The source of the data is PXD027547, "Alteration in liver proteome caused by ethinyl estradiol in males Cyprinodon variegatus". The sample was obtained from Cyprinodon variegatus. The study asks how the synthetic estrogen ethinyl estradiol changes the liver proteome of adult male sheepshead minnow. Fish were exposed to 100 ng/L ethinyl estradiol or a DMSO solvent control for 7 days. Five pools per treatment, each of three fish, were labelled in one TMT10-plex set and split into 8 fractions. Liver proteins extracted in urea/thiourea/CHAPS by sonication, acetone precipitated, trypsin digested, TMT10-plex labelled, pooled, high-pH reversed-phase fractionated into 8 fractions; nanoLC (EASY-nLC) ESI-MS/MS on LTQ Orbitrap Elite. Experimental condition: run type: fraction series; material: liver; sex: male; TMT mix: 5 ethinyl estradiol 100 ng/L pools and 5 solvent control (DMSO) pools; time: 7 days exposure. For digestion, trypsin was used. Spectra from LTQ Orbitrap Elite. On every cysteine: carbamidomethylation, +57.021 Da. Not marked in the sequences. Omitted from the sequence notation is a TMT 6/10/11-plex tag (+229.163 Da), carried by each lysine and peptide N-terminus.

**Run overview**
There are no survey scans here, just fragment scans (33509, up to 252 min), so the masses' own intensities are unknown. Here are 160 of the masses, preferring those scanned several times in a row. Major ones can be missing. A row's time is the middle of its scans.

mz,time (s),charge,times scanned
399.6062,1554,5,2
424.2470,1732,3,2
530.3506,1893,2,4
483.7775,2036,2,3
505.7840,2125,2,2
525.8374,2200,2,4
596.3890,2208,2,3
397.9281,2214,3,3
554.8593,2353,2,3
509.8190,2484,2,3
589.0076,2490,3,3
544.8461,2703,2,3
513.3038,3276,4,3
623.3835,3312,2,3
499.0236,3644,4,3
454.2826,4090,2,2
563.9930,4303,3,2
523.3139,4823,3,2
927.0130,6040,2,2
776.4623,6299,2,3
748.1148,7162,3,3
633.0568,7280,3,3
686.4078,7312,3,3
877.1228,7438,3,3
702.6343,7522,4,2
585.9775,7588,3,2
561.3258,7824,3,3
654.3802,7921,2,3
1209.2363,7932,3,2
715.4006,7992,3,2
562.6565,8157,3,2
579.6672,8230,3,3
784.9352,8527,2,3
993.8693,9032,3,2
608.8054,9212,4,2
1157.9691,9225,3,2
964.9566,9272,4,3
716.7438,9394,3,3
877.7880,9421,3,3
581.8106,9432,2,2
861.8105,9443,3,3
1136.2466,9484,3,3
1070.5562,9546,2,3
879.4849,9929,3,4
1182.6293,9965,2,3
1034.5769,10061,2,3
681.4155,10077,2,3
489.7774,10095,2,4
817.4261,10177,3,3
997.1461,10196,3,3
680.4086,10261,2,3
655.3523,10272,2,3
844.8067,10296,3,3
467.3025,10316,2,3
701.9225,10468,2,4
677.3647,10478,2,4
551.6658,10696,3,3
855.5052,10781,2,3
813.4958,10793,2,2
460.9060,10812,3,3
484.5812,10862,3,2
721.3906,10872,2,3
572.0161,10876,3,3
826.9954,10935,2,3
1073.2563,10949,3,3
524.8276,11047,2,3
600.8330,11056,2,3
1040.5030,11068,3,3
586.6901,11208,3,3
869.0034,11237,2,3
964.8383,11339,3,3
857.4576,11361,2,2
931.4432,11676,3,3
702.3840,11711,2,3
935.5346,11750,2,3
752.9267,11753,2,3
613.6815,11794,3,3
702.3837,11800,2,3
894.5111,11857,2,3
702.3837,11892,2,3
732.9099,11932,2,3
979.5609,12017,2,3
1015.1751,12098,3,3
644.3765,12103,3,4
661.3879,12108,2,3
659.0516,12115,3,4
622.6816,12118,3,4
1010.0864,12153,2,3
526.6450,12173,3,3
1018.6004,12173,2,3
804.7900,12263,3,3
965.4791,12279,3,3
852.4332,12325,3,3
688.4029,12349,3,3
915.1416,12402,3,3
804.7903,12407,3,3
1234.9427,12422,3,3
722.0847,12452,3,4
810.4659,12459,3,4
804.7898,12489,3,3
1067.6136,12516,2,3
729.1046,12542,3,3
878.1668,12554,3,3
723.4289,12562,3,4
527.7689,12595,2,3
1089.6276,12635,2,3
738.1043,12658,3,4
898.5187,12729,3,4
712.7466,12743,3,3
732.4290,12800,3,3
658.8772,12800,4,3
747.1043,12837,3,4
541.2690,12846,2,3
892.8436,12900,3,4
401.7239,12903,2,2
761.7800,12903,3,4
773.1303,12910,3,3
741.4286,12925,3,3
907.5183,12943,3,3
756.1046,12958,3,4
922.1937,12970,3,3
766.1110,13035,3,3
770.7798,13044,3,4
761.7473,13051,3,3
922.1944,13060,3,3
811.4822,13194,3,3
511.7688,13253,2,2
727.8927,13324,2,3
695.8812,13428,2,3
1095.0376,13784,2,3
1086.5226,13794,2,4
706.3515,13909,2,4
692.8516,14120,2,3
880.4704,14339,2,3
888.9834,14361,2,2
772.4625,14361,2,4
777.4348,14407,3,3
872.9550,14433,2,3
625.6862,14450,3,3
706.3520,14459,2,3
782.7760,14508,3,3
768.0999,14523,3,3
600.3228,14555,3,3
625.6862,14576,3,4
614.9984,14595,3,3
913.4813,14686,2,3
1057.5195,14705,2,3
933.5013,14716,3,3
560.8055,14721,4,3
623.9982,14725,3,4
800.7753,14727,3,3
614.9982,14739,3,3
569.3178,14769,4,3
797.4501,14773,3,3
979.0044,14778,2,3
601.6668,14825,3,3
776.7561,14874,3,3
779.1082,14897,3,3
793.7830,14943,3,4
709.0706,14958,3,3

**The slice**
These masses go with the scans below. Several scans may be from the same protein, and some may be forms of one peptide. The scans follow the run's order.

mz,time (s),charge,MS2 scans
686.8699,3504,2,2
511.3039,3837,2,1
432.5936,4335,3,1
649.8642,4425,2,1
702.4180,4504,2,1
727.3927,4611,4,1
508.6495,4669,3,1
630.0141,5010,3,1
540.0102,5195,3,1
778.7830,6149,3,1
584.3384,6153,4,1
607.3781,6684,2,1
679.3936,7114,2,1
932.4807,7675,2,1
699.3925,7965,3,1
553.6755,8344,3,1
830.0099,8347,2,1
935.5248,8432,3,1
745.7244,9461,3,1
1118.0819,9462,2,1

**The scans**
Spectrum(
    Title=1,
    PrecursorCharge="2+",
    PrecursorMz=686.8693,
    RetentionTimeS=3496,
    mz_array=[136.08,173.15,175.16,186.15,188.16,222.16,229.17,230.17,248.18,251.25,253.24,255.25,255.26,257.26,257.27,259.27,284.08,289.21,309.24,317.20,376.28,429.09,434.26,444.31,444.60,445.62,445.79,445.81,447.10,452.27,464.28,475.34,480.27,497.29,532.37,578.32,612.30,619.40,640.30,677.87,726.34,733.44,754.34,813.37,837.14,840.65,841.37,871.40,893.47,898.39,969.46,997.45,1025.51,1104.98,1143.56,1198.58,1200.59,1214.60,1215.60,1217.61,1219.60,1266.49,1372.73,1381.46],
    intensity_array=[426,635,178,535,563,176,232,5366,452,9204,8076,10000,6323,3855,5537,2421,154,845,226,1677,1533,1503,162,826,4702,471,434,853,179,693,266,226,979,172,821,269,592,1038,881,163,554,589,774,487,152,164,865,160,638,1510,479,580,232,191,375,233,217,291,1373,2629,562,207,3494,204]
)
Annotated peaks:
- y1, 376.28
- y2, 475.34
- y3, 532.37
- y4, 619.40
- y5, 733.44
- y6, 893.47
- b1, 317.20
- b2, 480.27
- b3, 640.30
- b4, 754.34
- b5, 841.37
- b6, 898.39
- b7, 997.45
- a1, 289.21
- a2, 452.27
- a3, 612.30
- a4, 726.34
- a5, 813.37
- a7, 969.46
- p-H2O^2, 677.87
- p, 1372.73
- Y immonium, 136.08
- intact tag, 230.17
Top candidate: SYCNSGVK
Posterior probability: 99%
From: 3-hydroxybutyrate dehydrogenase, type 1 (A0A3Q2ECZ2)

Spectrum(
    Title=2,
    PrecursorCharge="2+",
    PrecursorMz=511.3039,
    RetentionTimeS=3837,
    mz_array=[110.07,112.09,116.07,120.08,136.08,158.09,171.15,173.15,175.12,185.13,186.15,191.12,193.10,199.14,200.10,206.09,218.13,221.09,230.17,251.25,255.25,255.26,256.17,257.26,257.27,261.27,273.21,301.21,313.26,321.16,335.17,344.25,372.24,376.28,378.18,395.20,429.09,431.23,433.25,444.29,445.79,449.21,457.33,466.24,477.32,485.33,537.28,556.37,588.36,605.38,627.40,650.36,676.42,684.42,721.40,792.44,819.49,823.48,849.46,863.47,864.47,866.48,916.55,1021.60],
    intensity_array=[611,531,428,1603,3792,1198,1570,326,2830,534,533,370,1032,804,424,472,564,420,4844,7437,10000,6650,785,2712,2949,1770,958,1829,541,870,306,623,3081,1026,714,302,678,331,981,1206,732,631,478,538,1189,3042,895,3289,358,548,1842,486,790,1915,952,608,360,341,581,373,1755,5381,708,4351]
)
Annotated peaks:
- y1, 175.12
- y3, 395.20
- y4, 466.24
- y5, 537.28
- y6, 650.36
- y7, 721.40
- b1, 301.21
- b2, 372.24
- b3, 485.33
- b4, 556.37
- b5, 627.40
- b6, 684.42
- y1-NH3, 158.09
- y2-NH3, 321.16
- y3-NH3, 378.18
- y4-NH3, 449.21
- a1, 273.21
- a2, 344.25
- a3, 457.33
- p, 1021.60
- int. AAG, 200.10
- int. AIA, 256.17
- R-NH3 immonium, 112.09
- Y immonium, 136.08
- intact tag, 230.17
Top candidate: AAIAAGYR
Posterior probability: 99%
From: aldose reductase (A0A3Q2GBM1)

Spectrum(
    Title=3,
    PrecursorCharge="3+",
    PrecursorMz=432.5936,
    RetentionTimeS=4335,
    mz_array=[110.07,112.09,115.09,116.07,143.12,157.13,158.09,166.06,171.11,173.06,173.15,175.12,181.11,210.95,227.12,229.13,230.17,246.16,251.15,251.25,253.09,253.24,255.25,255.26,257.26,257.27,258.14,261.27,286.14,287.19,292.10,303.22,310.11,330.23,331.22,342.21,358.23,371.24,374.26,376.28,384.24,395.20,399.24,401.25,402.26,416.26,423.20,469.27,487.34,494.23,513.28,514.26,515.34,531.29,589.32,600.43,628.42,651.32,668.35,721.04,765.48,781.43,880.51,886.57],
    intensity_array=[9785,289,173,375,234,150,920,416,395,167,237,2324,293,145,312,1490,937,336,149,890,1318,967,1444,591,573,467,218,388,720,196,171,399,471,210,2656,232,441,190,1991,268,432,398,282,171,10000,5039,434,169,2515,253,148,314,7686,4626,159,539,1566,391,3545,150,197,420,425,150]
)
Annotated peaks:
- y1, 175.12
- y2, 246.16
- y4, 416.26
- y5, 531.29
- y6, 668.35
- y7, 781.43
- b1, 331.22
- b2, 402.26
- b3, 515.34
- b4, 628.42
- b5, 765.48
- b6, 880.51
- b7^2, 469.27
- y1-NH3, 158.09
- y2-NH3, 229.13
- y3-NH3, 342.21
- y4-NH3, 399.24
- y5-H2O, 513.28
- y5-NH3, 514.26
- y6-NH3, 651.32
- b2-H2O, 384.24
- a1, 303.22
- a2, 374.26
- a3, 487.34
- a4, 600.43
- int. GL-CO, 143.12
- int. GL, 171.11
- int. DG, 173.06
- int. IH, 251.15
- int. HD, 253.09
- int. DGL, 286.14
- int. HDG, 310.11
- int. IHDG, 423.20
- H immonium, 110.07
- R-NH3 immonium, 112.09
- intact tag, 230.17
Top candidate: TALIHDGLAR
Posterior probability: 99%
From: 40S ribosomal protein S12 (A0A3Q2D9Z4)

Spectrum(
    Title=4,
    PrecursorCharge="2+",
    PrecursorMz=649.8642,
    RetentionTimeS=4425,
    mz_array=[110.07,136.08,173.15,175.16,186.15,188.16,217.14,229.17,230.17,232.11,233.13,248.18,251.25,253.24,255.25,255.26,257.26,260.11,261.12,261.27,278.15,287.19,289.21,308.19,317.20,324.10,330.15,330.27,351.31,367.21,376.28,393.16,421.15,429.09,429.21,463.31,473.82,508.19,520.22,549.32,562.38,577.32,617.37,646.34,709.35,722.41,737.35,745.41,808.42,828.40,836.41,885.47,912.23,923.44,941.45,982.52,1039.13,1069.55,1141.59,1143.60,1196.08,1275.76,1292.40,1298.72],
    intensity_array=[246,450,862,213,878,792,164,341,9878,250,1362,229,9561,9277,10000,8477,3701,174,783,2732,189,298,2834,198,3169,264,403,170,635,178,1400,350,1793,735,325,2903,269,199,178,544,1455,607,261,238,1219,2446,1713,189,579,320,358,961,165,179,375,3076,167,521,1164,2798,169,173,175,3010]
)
Annotated peaks:
- y1, 376.28
- y2, 463.31
- y3, 562.38
- y4, 722.41
- y5, 885.47
- y6, 982.52
- b1, 317.20
- b3, 577.32
- b4, 737.35
- b5, 836.41
- b6, 923.44
- a1, 289.21
- a3, 549.32
- a4, 709.35
- a5, 808.42
- p, 1298.72
- int. PYC, 421.15
- int. PYCV, 520.22
- Y immonium, 136.08
- intact tag, 230.17
Top candidate: SPYCVSK
Posterior probability: 99%
From: 3-hydroxybutyrate dehydrogenase, type 1 (A0A3Q2ECZ2)

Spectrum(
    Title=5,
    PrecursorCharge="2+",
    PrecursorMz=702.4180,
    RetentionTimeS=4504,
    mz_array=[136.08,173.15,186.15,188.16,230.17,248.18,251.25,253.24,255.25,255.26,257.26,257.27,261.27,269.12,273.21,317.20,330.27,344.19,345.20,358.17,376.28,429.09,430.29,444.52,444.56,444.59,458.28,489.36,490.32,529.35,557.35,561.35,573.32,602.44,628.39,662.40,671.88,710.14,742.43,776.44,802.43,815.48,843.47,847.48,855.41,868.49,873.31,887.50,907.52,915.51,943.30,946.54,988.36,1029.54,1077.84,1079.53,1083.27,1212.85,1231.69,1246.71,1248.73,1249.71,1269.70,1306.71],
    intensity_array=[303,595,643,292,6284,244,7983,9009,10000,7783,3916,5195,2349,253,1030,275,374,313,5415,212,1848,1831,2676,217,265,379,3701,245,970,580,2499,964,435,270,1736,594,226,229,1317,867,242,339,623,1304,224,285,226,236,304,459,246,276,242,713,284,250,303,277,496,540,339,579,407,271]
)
Annotated peaks:
- y1, 376.28
- y2, 490.32
- y3, 561.35
- y4, 662.40
- y5, 776.44
- y6, 847.48
- y7, 946.54
- b1, 345.20
- b2, 458.28
- b3, 557.35
- b4, 628.39
- b5, 742.43
- b6, 843.47
- a1, 317.20
- a2, 430.29
- a3, 529.35
- a6, 815.48
- int. ANTA, 358.17
- intact tag, 230.17
Top candidate: DIVANTANK
Posterior probability: 99%
From: 3-hydroxybutyrate dehydrogenase, type 1 (A0A3Q2ECZ2)

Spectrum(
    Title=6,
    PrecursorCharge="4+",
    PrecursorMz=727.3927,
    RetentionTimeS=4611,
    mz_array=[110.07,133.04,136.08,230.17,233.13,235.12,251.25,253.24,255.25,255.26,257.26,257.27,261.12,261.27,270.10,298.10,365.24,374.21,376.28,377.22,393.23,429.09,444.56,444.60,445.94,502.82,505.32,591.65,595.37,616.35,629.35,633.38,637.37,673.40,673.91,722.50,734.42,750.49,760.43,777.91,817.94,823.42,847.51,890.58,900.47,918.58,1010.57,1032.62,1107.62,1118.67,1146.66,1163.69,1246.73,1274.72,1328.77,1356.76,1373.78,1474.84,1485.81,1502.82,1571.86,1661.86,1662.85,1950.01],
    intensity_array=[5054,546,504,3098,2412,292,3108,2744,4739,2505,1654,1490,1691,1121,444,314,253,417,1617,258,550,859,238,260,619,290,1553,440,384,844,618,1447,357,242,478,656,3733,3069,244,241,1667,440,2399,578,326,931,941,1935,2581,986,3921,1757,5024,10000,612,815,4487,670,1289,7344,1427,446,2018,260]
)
Annotated peaks:
- y1, 376.28
- y2, 505.32
- y3, 633.38
- y4, 734.42
- y5, 847.51
- y6, 1010.57
- y7, 1107.62
- b1, 393.23
- b2, 750.49
- b4, 918.58
- b5, 1032.62
- b6, 1146.66
- b7, 1274.72
- b8, 1373.78
- b11^2, 900.47
- y3-NH3, 616.35
- b7-NH3^2, 629.35
- b8-NH3, 1356.76
- b9-NH3, 1485.81
- b10-NH3^2, 823.42
- a1, 365.24
- a2, 722.50
- a4, 890.58
- a6, 1118.67
- a7, 1246.73
- int. PY-CO, 233.13
- int. HP, 235.12
- int. PY, 261.12
- int. CH-CO, 270.10
- int. CH, 298.10
- int. PYL, 374.21
- H immonium, 110.07
- C(cam) immonium, 133.04
- Y immonium, 136.08
- intact tag, 230.17
Top candidate: YKPANNQVECHPYLTQEK
Posterior probability: 99%
From: aldose reductase (A0A3Q2GBM1)

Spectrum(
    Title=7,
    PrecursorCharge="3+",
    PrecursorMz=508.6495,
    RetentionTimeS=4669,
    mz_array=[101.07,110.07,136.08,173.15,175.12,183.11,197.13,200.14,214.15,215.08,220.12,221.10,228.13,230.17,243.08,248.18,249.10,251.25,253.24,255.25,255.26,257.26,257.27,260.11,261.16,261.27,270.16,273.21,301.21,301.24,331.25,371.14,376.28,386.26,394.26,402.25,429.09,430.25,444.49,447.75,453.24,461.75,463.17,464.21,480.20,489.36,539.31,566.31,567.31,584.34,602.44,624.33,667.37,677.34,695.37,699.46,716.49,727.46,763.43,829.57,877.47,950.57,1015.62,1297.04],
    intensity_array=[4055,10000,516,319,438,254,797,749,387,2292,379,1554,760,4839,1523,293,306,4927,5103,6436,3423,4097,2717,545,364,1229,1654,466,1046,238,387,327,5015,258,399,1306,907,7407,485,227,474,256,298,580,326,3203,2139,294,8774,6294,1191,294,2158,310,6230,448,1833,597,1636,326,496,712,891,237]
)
Annotated peaks:
- y1, 376.28
- y2, 489.36
- y3, 602.44
- y4, 716.49
- y5, 829.57
- b1, 301.21
- b2, 430.25
- b3, 567.31
- b4, 695.37
- b6^2, 461.75
- y4-NH3, 699.46
- b6-NH3^2, 453.24
- a1, 273.21
- a2, 402.25
- a3, 539.31
- a4, 667.37
- int. IN-CO, 200.14
- int. IN, 228.13
- Q immonium, 101.07
- H immonium, 110.07
- intact tag, 230.17
Top candidate: AEHQINLIK
Posterior probability: 99%
From: 40S ribosomal protein S12 (A0A3Q2D9Z4)

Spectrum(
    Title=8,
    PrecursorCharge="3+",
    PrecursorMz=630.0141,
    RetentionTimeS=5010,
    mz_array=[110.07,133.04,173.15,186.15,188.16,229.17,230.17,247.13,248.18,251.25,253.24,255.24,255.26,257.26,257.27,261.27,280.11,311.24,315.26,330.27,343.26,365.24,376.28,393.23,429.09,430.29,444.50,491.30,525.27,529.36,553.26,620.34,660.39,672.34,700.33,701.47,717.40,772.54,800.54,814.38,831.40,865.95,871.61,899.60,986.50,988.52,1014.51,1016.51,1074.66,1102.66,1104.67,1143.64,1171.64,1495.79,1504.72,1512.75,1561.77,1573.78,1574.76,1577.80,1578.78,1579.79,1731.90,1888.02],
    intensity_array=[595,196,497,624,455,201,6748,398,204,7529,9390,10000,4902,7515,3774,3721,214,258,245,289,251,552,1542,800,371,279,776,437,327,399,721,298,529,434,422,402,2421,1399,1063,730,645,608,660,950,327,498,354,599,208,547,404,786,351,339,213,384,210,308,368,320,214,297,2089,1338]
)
Annotated peaks:
- y1, 376.28
- y2, 491.30
- y3, 620.34
- y4, 717.40
- y5, 1074.66
- y8, 1495.79
- b1, 393.23
- b2, 553.26
- b3, 700.33
- b4, 814.38
- b5, 1171.64
- b8, 1512.75
- a1, 365.24
- a2, 525.27
- a3, 672.34
- a5, 1143.64
- p, 1888.02
- C(cam) immonium, 133.04
- intact tag, 230.17
Top candidate: YCFNKPEDK
Posterior probability: 90%
From: Ubiquitin-ribosomal protein eS31 fusion protein (A0A3Q2CF72)

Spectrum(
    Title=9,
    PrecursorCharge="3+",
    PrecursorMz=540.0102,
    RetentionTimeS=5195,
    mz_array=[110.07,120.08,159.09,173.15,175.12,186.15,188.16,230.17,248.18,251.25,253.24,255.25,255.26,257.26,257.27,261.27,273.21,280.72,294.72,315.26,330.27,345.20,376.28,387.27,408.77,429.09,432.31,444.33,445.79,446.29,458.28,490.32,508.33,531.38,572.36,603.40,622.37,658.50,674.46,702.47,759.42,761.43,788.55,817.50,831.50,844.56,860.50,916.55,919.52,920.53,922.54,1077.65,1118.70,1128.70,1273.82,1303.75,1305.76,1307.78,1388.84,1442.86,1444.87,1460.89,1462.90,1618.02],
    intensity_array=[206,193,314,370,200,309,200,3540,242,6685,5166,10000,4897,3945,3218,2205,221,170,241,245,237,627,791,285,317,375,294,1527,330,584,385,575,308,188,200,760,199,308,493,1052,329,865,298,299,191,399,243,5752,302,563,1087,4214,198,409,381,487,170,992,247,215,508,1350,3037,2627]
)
Annotated peaks:
- y1, 376.28
- y2, 490.32
- y3, 603.40
- y4, 702.47
- y5, 817.50
- y7, 1273.82
- b1, 345.20
- b4, 916.55
- b6, 1128.70
- a2, 674.46
- p, 1618.02
- intact tag, 230.17
Top candidate: DKVDVLNK
Posterior probability: 90%
From: Leukotriene A(4) hydrolase (A0A3Q2DFS8)

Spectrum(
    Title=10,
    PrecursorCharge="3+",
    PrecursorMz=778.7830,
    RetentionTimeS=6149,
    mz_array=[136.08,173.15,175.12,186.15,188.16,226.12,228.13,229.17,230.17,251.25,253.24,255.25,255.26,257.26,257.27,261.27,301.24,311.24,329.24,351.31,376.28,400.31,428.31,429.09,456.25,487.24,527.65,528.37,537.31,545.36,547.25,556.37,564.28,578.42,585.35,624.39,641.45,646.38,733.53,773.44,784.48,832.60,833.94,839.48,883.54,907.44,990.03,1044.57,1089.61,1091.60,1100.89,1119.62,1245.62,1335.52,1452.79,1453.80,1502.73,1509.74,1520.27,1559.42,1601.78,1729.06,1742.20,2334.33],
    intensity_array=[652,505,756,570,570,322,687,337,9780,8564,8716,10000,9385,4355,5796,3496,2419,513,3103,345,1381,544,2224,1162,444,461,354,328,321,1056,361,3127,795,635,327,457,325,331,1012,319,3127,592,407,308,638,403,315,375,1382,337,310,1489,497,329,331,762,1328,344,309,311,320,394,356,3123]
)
Annotated peaks:
- y1, 376.28
- y2, 733.53
- y3, 832.60
- y5^2, 545.36
- y7^2, 646.38
- b1, 329.24
- b2, 428.31
- b3, 556.37
- b5, 784.48
- b6, 883.54
- b9, 1245.62
- b11, 1502.73
- a1, 301.24
- a2, 400.31
- a3, 528.37
- p, 2334.33
- int. VQLD, 456.25
- intact tag, 230.17
Top candidate: VVQLDVCSDEQVKK
Posterior probability: 99%
From: 3-hydroxybutyrate dehydrogenase, type 1 (A0A3Q2ECZ2)

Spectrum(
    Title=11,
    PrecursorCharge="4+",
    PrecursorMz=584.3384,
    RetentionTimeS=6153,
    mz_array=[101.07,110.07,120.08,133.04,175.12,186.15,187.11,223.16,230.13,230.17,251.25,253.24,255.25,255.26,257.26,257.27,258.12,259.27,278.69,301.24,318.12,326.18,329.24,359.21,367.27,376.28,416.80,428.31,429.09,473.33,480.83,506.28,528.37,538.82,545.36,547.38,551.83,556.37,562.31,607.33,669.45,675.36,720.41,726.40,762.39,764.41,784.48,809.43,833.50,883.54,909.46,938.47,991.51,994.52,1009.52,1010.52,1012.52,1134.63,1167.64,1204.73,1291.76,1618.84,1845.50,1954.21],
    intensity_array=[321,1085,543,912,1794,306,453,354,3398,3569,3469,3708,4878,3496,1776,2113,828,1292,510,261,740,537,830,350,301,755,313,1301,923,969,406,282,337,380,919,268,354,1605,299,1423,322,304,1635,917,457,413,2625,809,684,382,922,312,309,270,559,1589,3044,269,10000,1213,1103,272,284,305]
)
Same neutral mass as scan 10, in a different charge state and at about the same time. Recurring here: that scan's b1, b2, b3, b5, b6, y1 and y5^2.
Annotated peaks:
- y1, 376.28
- y2^2, 367.27
- y3^2, 416.80
- y4^2, 480.83
- y5^2, 545.36
- y6, 1204.73
- y7, 1291.76
- y8^2, 726.40
- b1, 329.24
- b2, 428.31
- b3, 556.37
- b4, 669.45
- b5, 784.48
- b6, 883.54
- a1, 301.24
- a3, 528.37
- Q immonium, 101.07
- C(cam) immonium, 133.04
- intact tag, 230.17
Top candidate: VVQLDVCSDEQVKK
Posterior probability: 99%
From: 3-hydroxybutyrate dehydrogenase, type 1 (A0A3Q2ECZ2)

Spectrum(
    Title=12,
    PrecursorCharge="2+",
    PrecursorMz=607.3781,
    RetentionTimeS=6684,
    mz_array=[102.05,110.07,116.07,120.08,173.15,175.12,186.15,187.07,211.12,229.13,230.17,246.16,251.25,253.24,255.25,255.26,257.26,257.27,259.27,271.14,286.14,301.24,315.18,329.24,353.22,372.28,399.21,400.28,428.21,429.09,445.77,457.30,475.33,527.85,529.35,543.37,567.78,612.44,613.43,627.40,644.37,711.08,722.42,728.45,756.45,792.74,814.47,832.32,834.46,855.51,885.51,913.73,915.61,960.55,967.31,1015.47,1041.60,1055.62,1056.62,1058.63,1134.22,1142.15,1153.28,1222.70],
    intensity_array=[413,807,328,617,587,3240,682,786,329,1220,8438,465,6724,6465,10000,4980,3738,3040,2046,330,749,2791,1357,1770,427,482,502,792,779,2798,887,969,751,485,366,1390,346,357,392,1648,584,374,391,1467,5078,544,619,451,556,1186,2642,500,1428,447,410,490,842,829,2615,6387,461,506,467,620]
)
Annotated peaks:
- y1, 175.12
- y2, 246.16
- y6, 644.37
- y8, 814.47
- y9, 885.51
- b1, 329.24
- b2, 400.28
- b3, 457.30
- b5, 627.40
- b6, 756.45
- b7, 855.51
- y2-NH3, 229.13
- a1, 301.24
- a2, 372.28
- a6, 728.45
- int. GEV, 286.14
- E immonium, 102.05
- intact tag, 230.17
Top candidate: VAGIGEVLAR
Posterior probability: 99%
From: Mitofusin 2 (A0A3Q2GHM7)

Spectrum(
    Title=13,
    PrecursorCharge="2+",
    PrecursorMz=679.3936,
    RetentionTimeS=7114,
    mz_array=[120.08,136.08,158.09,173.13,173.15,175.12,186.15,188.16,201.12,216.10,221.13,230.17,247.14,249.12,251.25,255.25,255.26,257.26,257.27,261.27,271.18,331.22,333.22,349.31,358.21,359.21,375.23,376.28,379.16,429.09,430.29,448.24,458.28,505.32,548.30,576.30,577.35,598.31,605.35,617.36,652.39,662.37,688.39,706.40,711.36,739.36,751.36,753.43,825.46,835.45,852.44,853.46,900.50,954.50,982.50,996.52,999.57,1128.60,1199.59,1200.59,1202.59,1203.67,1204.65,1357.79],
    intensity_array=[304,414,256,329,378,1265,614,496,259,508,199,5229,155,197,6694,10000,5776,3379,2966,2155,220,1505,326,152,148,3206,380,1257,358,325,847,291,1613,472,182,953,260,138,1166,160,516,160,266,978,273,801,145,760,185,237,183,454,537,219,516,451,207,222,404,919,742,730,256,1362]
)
Annotated peaks:
- y1, 376.28
- y2, 505.32
- y3, 652.39
- y4, 753.43
- y5, 900.50
- y6, 999.57
- b1, 359.21
- b2, 458.28
- b3, 605.35
- b4, 706.40
- b5, 853.46
- b6, 982.50
- b4-H2O, 688.39
- b5-H2O, 835.45
- a1, 331.22
- a2, 430.29
- a3, 577.35
- F immonium, 120.08
- intact tag, 230.17
Top candidate: EVFTFEK
Posterior probability: 95%
From: Leukotriene A(4) hydrolase (A0A3Q2DFS8)

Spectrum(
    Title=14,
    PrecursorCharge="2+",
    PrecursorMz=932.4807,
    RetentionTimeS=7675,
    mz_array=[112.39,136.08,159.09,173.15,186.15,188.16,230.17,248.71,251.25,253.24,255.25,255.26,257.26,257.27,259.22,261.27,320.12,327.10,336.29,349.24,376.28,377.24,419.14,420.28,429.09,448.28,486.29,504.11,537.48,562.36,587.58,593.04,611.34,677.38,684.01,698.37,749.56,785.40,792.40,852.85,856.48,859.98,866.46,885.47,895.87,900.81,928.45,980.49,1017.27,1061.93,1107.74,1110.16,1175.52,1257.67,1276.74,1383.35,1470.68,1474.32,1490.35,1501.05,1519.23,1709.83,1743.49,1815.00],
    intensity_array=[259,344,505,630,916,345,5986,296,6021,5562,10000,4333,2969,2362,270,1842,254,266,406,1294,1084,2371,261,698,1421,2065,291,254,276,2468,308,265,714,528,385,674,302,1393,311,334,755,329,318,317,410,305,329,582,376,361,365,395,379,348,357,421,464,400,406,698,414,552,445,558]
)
Annotated peaks:
- y1, 376.28
- y2, 562.36
- y3, 677.38
- y4, 792.40
- y6, 980.49
- b1, 377.24
- b2, 448.28
- b3, 611.34
- b4, 698.37
- b5, 785.40
- b6-H2O, 866.46
- b11-H2O, 1470.68
- a1, 349.24
- a2, 420.28
- int. STDD, 419.14
- Y immonium, 136.08
- W immonium, 159.09
- intact tag, 230.17
Top candidate: FAYSSVSTDDWK
Posterior probability: 99%
From: Leukotriene A(4) hydrolase (A0A3Q2DFS8)

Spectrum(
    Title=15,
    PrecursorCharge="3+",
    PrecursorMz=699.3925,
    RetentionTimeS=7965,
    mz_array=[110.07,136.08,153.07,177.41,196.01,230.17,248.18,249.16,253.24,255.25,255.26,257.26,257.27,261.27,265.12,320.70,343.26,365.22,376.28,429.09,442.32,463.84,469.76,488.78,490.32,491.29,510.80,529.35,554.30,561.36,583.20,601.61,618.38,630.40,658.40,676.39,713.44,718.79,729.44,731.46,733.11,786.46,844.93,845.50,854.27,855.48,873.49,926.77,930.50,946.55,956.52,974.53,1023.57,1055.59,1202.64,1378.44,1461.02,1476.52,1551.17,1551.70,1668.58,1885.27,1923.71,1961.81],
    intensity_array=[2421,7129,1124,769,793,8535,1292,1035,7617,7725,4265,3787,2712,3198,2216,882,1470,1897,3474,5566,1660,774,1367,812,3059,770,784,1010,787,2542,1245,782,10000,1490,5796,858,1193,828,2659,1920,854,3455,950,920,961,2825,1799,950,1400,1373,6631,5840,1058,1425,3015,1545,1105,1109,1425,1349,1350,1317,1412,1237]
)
Annotated peaks:
- y1, 376.28
- y2, 490.32
- y3, 561.36
- y4, 618.38
- y5, 731.46
- y7, 1023.57
- b1, 343.26
- b2, 442.32
- b3, 529.35
- b4, 658.40
- b5, 729.44
- b6, 786.46
- b7, 873.49
- b8, 974.53
- b10, 1202.64
- b7-H2O, 855.48
- b8-H2O, 956.52
- b9-H2O, 1055.59
- a4, 630.40
- a8, 946.55
- Y immonium, 136.08
- intact tag, 230.17
Top candidate: LVSEAGSTVEYLGANK
Posterior probability: 99%
From: Cytochrome c oxidase subunit 7A2 like (A0A3Q2CH06)

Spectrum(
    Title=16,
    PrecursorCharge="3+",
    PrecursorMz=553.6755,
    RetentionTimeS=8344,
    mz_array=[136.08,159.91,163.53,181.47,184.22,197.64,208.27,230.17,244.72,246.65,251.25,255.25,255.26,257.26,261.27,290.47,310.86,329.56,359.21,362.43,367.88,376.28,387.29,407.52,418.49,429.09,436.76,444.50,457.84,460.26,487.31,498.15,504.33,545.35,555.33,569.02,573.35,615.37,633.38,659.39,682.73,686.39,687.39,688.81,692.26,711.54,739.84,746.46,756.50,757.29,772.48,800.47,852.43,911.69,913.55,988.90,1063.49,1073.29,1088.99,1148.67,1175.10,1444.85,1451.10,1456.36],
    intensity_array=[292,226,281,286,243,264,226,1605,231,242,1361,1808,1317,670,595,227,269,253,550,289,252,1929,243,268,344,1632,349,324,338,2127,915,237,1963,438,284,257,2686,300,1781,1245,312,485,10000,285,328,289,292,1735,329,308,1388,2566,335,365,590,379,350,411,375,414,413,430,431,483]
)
Annotated peaks:
- y1, 376.28
- y2, 504.33
- y3, 633.38
- y4, 746.46
- b1, 359.21
- b2, 460.26
- b3, 573.35
- b4, 687.39
- b5, 800.47
- b6, 913.55
- y2-NH3, 487.31
- y3-H2O, 615.37
- b3-H2O, 555.33
- a3, 545.35
- a4, 659.39
- a5, 772.48
- intact tag, 230.17
Top candidate: ETLNILLEQK
Posterior probability: 99%
From: Regulator of microtubule dynamics protein 2 (A0A3Q2CHB8)

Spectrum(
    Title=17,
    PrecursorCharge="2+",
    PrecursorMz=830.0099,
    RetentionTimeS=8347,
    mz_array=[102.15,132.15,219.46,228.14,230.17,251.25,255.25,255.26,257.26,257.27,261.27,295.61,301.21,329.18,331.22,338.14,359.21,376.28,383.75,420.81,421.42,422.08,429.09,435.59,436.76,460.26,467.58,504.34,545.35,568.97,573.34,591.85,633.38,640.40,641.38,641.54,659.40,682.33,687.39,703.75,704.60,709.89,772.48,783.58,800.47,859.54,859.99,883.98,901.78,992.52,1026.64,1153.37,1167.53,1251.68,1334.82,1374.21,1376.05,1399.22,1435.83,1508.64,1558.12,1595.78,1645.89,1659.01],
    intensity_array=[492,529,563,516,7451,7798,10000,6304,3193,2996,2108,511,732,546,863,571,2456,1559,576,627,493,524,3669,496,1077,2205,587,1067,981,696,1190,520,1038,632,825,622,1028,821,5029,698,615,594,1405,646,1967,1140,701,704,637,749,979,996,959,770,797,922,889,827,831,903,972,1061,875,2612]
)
The same neutral mass as scan 16, in a different charge state and at about the same time. Recurring here: that scan's b1, b2, b3, b4, b5, y1, y2 and y3.
Annotated peaks:
- y1, 376.28
- y2, 504.34
- y3, 633.38
- y5, 859.54
- b1, 359.21
- b2, 460.26
- b3, 573.34
- b4, 687.39
- b5, 800.47
- b7, 1026.64
- a1, 331.22
- a3, 545.35
- a4, 659.40
- a5, 772.48
- p, 1659.01
- int. TLN, 329.18
- intact tag, 230.17
Top candidate: ETLNILLEQK
Posterior probability: 99%
From: Regulator of microtubule dynamics protein 2 (A0A3Q2CHB8)

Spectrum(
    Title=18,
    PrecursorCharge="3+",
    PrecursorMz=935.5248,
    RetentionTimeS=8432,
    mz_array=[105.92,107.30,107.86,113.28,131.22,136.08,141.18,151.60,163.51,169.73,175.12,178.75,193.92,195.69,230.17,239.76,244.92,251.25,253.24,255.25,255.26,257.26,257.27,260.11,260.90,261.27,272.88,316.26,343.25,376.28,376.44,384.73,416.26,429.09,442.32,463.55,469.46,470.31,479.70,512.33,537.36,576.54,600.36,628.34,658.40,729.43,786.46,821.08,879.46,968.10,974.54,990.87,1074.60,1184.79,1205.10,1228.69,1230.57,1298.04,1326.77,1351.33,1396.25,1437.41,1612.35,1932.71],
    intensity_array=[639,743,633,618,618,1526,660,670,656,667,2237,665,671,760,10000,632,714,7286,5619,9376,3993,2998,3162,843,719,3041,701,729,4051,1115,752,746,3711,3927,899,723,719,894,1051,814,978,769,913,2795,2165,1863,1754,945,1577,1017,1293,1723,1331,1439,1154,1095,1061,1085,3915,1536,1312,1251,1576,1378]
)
Against scan 15, the neutral mass is about 708.40 Da heavier. The peaks in common include scan 15's b1, b2, b4, b5, b6 and b8. Shifted by that mass: that scan's y4 to 1326.77 (y10 here).
Annotated peaks:
- y1, 175.12
- y3, 416.26
- y5, 628.34
- y10, 1326.77
- b1, 343.25
- b2, 442.32
- b4, 658.40
- b5, 729.43
- b6, 786.46
- b8, 974.54
- int. GANK, 600.36
- Y immonium, 136.08
- intact tag, 230.17
Top candidate: LVSEAGSTVEYLGANKVPDLQR
Posterior probability: 90%
From: Cytochrome c oxidase subunit 7A2 like (A0A3Q2CH06)

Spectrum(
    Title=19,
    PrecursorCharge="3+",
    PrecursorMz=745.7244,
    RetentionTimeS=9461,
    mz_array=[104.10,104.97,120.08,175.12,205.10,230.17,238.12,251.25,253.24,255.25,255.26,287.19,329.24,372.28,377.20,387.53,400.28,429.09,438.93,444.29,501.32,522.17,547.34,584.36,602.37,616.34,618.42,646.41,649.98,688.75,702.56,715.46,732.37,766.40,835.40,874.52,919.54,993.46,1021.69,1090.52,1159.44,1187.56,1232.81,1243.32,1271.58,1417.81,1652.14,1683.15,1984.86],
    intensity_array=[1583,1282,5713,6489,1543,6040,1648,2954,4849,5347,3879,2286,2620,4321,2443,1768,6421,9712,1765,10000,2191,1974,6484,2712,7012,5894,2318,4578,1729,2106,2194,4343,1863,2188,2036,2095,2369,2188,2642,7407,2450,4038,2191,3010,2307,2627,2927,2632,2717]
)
Annotated peaks:
- y1, 175.12
- y3, 377.20
- y7, 835.40
- y9, 993.46
- y10, 1090.52
- b1, 329.24
- b2, 400.28
- b3, 501.32
- b4, 602.37
- b5, 715.46
- b7, 919.54
- b4-H2O, 584.36
- a2, 372.28
- F immonium, 120.08
- intact tag, 230.17
Top candidate: VATTLFGEPPSATIEDAMR
Posterior probability: 99%
From: Regulator of microtubule dynamics protein 2 (A0A3Q2CHB8)

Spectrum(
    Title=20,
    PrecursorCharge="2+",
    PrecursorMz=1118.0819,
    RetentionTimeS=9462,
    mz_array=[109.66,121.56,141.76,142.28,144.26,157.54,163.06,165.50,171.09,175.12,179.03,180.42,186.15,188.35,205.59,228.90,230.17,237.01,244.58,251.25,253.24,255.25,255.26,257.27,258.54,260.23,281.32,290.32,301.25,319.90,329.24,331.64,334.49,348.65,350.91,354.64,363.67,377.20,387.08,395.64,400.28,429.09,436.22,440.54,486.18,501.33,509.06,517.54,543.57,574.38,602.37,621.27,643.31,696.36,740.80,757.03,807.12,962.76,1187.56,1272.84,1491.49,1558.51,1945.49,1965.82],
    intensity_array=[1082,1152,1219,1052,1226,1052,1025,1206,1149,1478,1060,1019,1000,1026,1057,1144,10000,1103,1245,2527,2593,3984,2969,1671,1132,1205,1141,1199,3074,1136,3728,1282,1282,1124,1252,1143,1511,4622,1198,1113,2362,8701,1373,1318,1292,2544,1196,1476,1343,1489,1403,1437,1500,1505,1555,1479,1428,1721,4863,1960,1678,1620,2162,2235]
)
Same neutral mass as scan 19, at another charge and at about the same time. Shared peaks include scan 19's b1, b2, b3, b4, y1 and y3.
Annotated peaks:
- y1, 175.12
- y3, 377.20
- y5, 621.27
- y11, 1187.56
- b1, 329.24
- b2, 400.28
- b3, 501.33
- b4, 602.37
- a1, 301.25
- a4, 574.38
- intact tag, 230.17
Top candidate: VATTLFGEPPSATIEDAMR
Posterior probability: 90%
From: Regulator of microtubule dynamics protein 2 (A0A3Q2CHB8)

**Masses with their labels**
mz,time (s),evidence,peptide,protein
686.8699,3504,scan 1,SYCNSGVK,"3-hydroxybutyrate dehydrogenase, type 1 (A0A3Q2ECZ2)"
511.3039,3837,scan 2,AAIAAGYR,aldose reductase (A0A3Q2GBM1)
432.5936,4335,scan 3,TALIHDGLAR,40S ribosomal protein S12 (A0A3Q2D9Z4)
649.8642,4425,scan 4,SPYCVSK,"3-hydroxybutyrate dehydrogenase, type 1 (A0A3Q2ECZ2)"
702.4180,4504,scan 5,DIVANTANK,"3-hydroxybutyrate dehydrogenase, type 1 (A0A3Q2ECZ2)"
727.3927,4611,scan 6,YKPANNQVECHPYLTQEK,aldose reductase (A0A3Q2GBM1)
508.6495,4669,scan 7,AEHQINLIK,40S ribosomal protein S12 (A0A3Q2D9Z4)
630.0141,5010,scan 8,YCFNKPEDK,Ubiquitin-ribosomal protein eS31 fusion protein (A0A3Q2CF72)
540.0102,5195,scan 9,DKVDVLNK,Leukotriene A(4) hydrolase (A0A3Q2DFS8)
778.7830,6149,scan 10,VVQLDVCSDEQVKK,"3-hydroxybutyrate dehydrogenase, type 1 (A0A3Q2ECZ2)"
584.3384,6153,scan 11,VVQLDVCSDEQVKK,"3-hydroxybutyrate dehydrogenase, type 1 (A0A3Q2ECZ2)"
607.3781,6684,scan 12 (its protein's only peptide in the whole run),VAGIGEVLAR,Mitofusin 2 (A0A3Q2GHM7) (rests on one peptide)
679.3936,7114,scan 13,EVFTFEK,Leukotriene A(4) hydrolase (A0A3Q2DFS8)
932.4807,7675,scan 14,FAYSSVSTDDWK,Leukotriene A(4) hydrolase (A0A3Q2DFS8)
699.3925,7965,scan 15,LVSEAGSTVEYLGANK,Cytochrome c oxidase subunit 7A2 like (A0A3Q2CH06)
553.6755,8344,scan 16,ETLNILLEQK,Regulator of microtubule dynamics protein 2 (A0A3Q2CHB8)
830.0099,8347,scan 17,ETLNILLEQK,Regulator of microtubule dynamics protein 2 (A0A3Q2CHB8)
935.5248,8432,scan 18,LVSEAGSTVEYLGANKVPDLQR,Cytochrome c oxidase subunit 7A2 like (A0A3Q2CH06)
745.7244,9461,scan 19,VATTLFGEPPSATIEDAMR,Regulator of microtubule dynamics protein 2 (A0A3Q2CHB8)
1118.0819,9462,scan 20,VATTLFGEPPSATIEDAMR,Regulator of microtubule dynamics protein 2 (A0A3Q2CHB8)

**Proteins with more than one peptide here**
- Scans 1, 4, 5, 10 and 11: 4 peptides of 3-hydroxybutyrate dehydrogenase, type 1 (A0A3Q2ECZ2). These scans cover residues 128-141, 225-231, 270-278 and 305-312 of its 361 residues.
- Scans 2 and 6: 2 peptides of aldose reductase (A0A3Q2GBM1). These scans cover residues 34-41 and 178-195 of its 316 residues.
- Scans 3 and 7: 2 peptides of 40S ribosomal protein S12 (A0A3Q2D9Z4). These scans cover residues 79-88 and 125-133 of its 187 residues.
- Scans 9, 13 and 14: 3 peptides of Leukotriene A(4) hydrolase (A0A3Q2DFS8). These scans cover residues 411-422, 431-438 and 570-576 of its 611 residues.
- Scans 15 and 18: 2 peptides of Cytochrome c oxidase subunit 7A2 like (A0A3Q2CH06). These scans cover residues 68-89 of its 191 residues.
- Scans 16, 17, 19 and 20: 2 peptides of Regulator of microtubule dynamics protein 2 (A0A3Q2CHB8). These scans cover residues 228-237 and 356-374 of its 438 residues.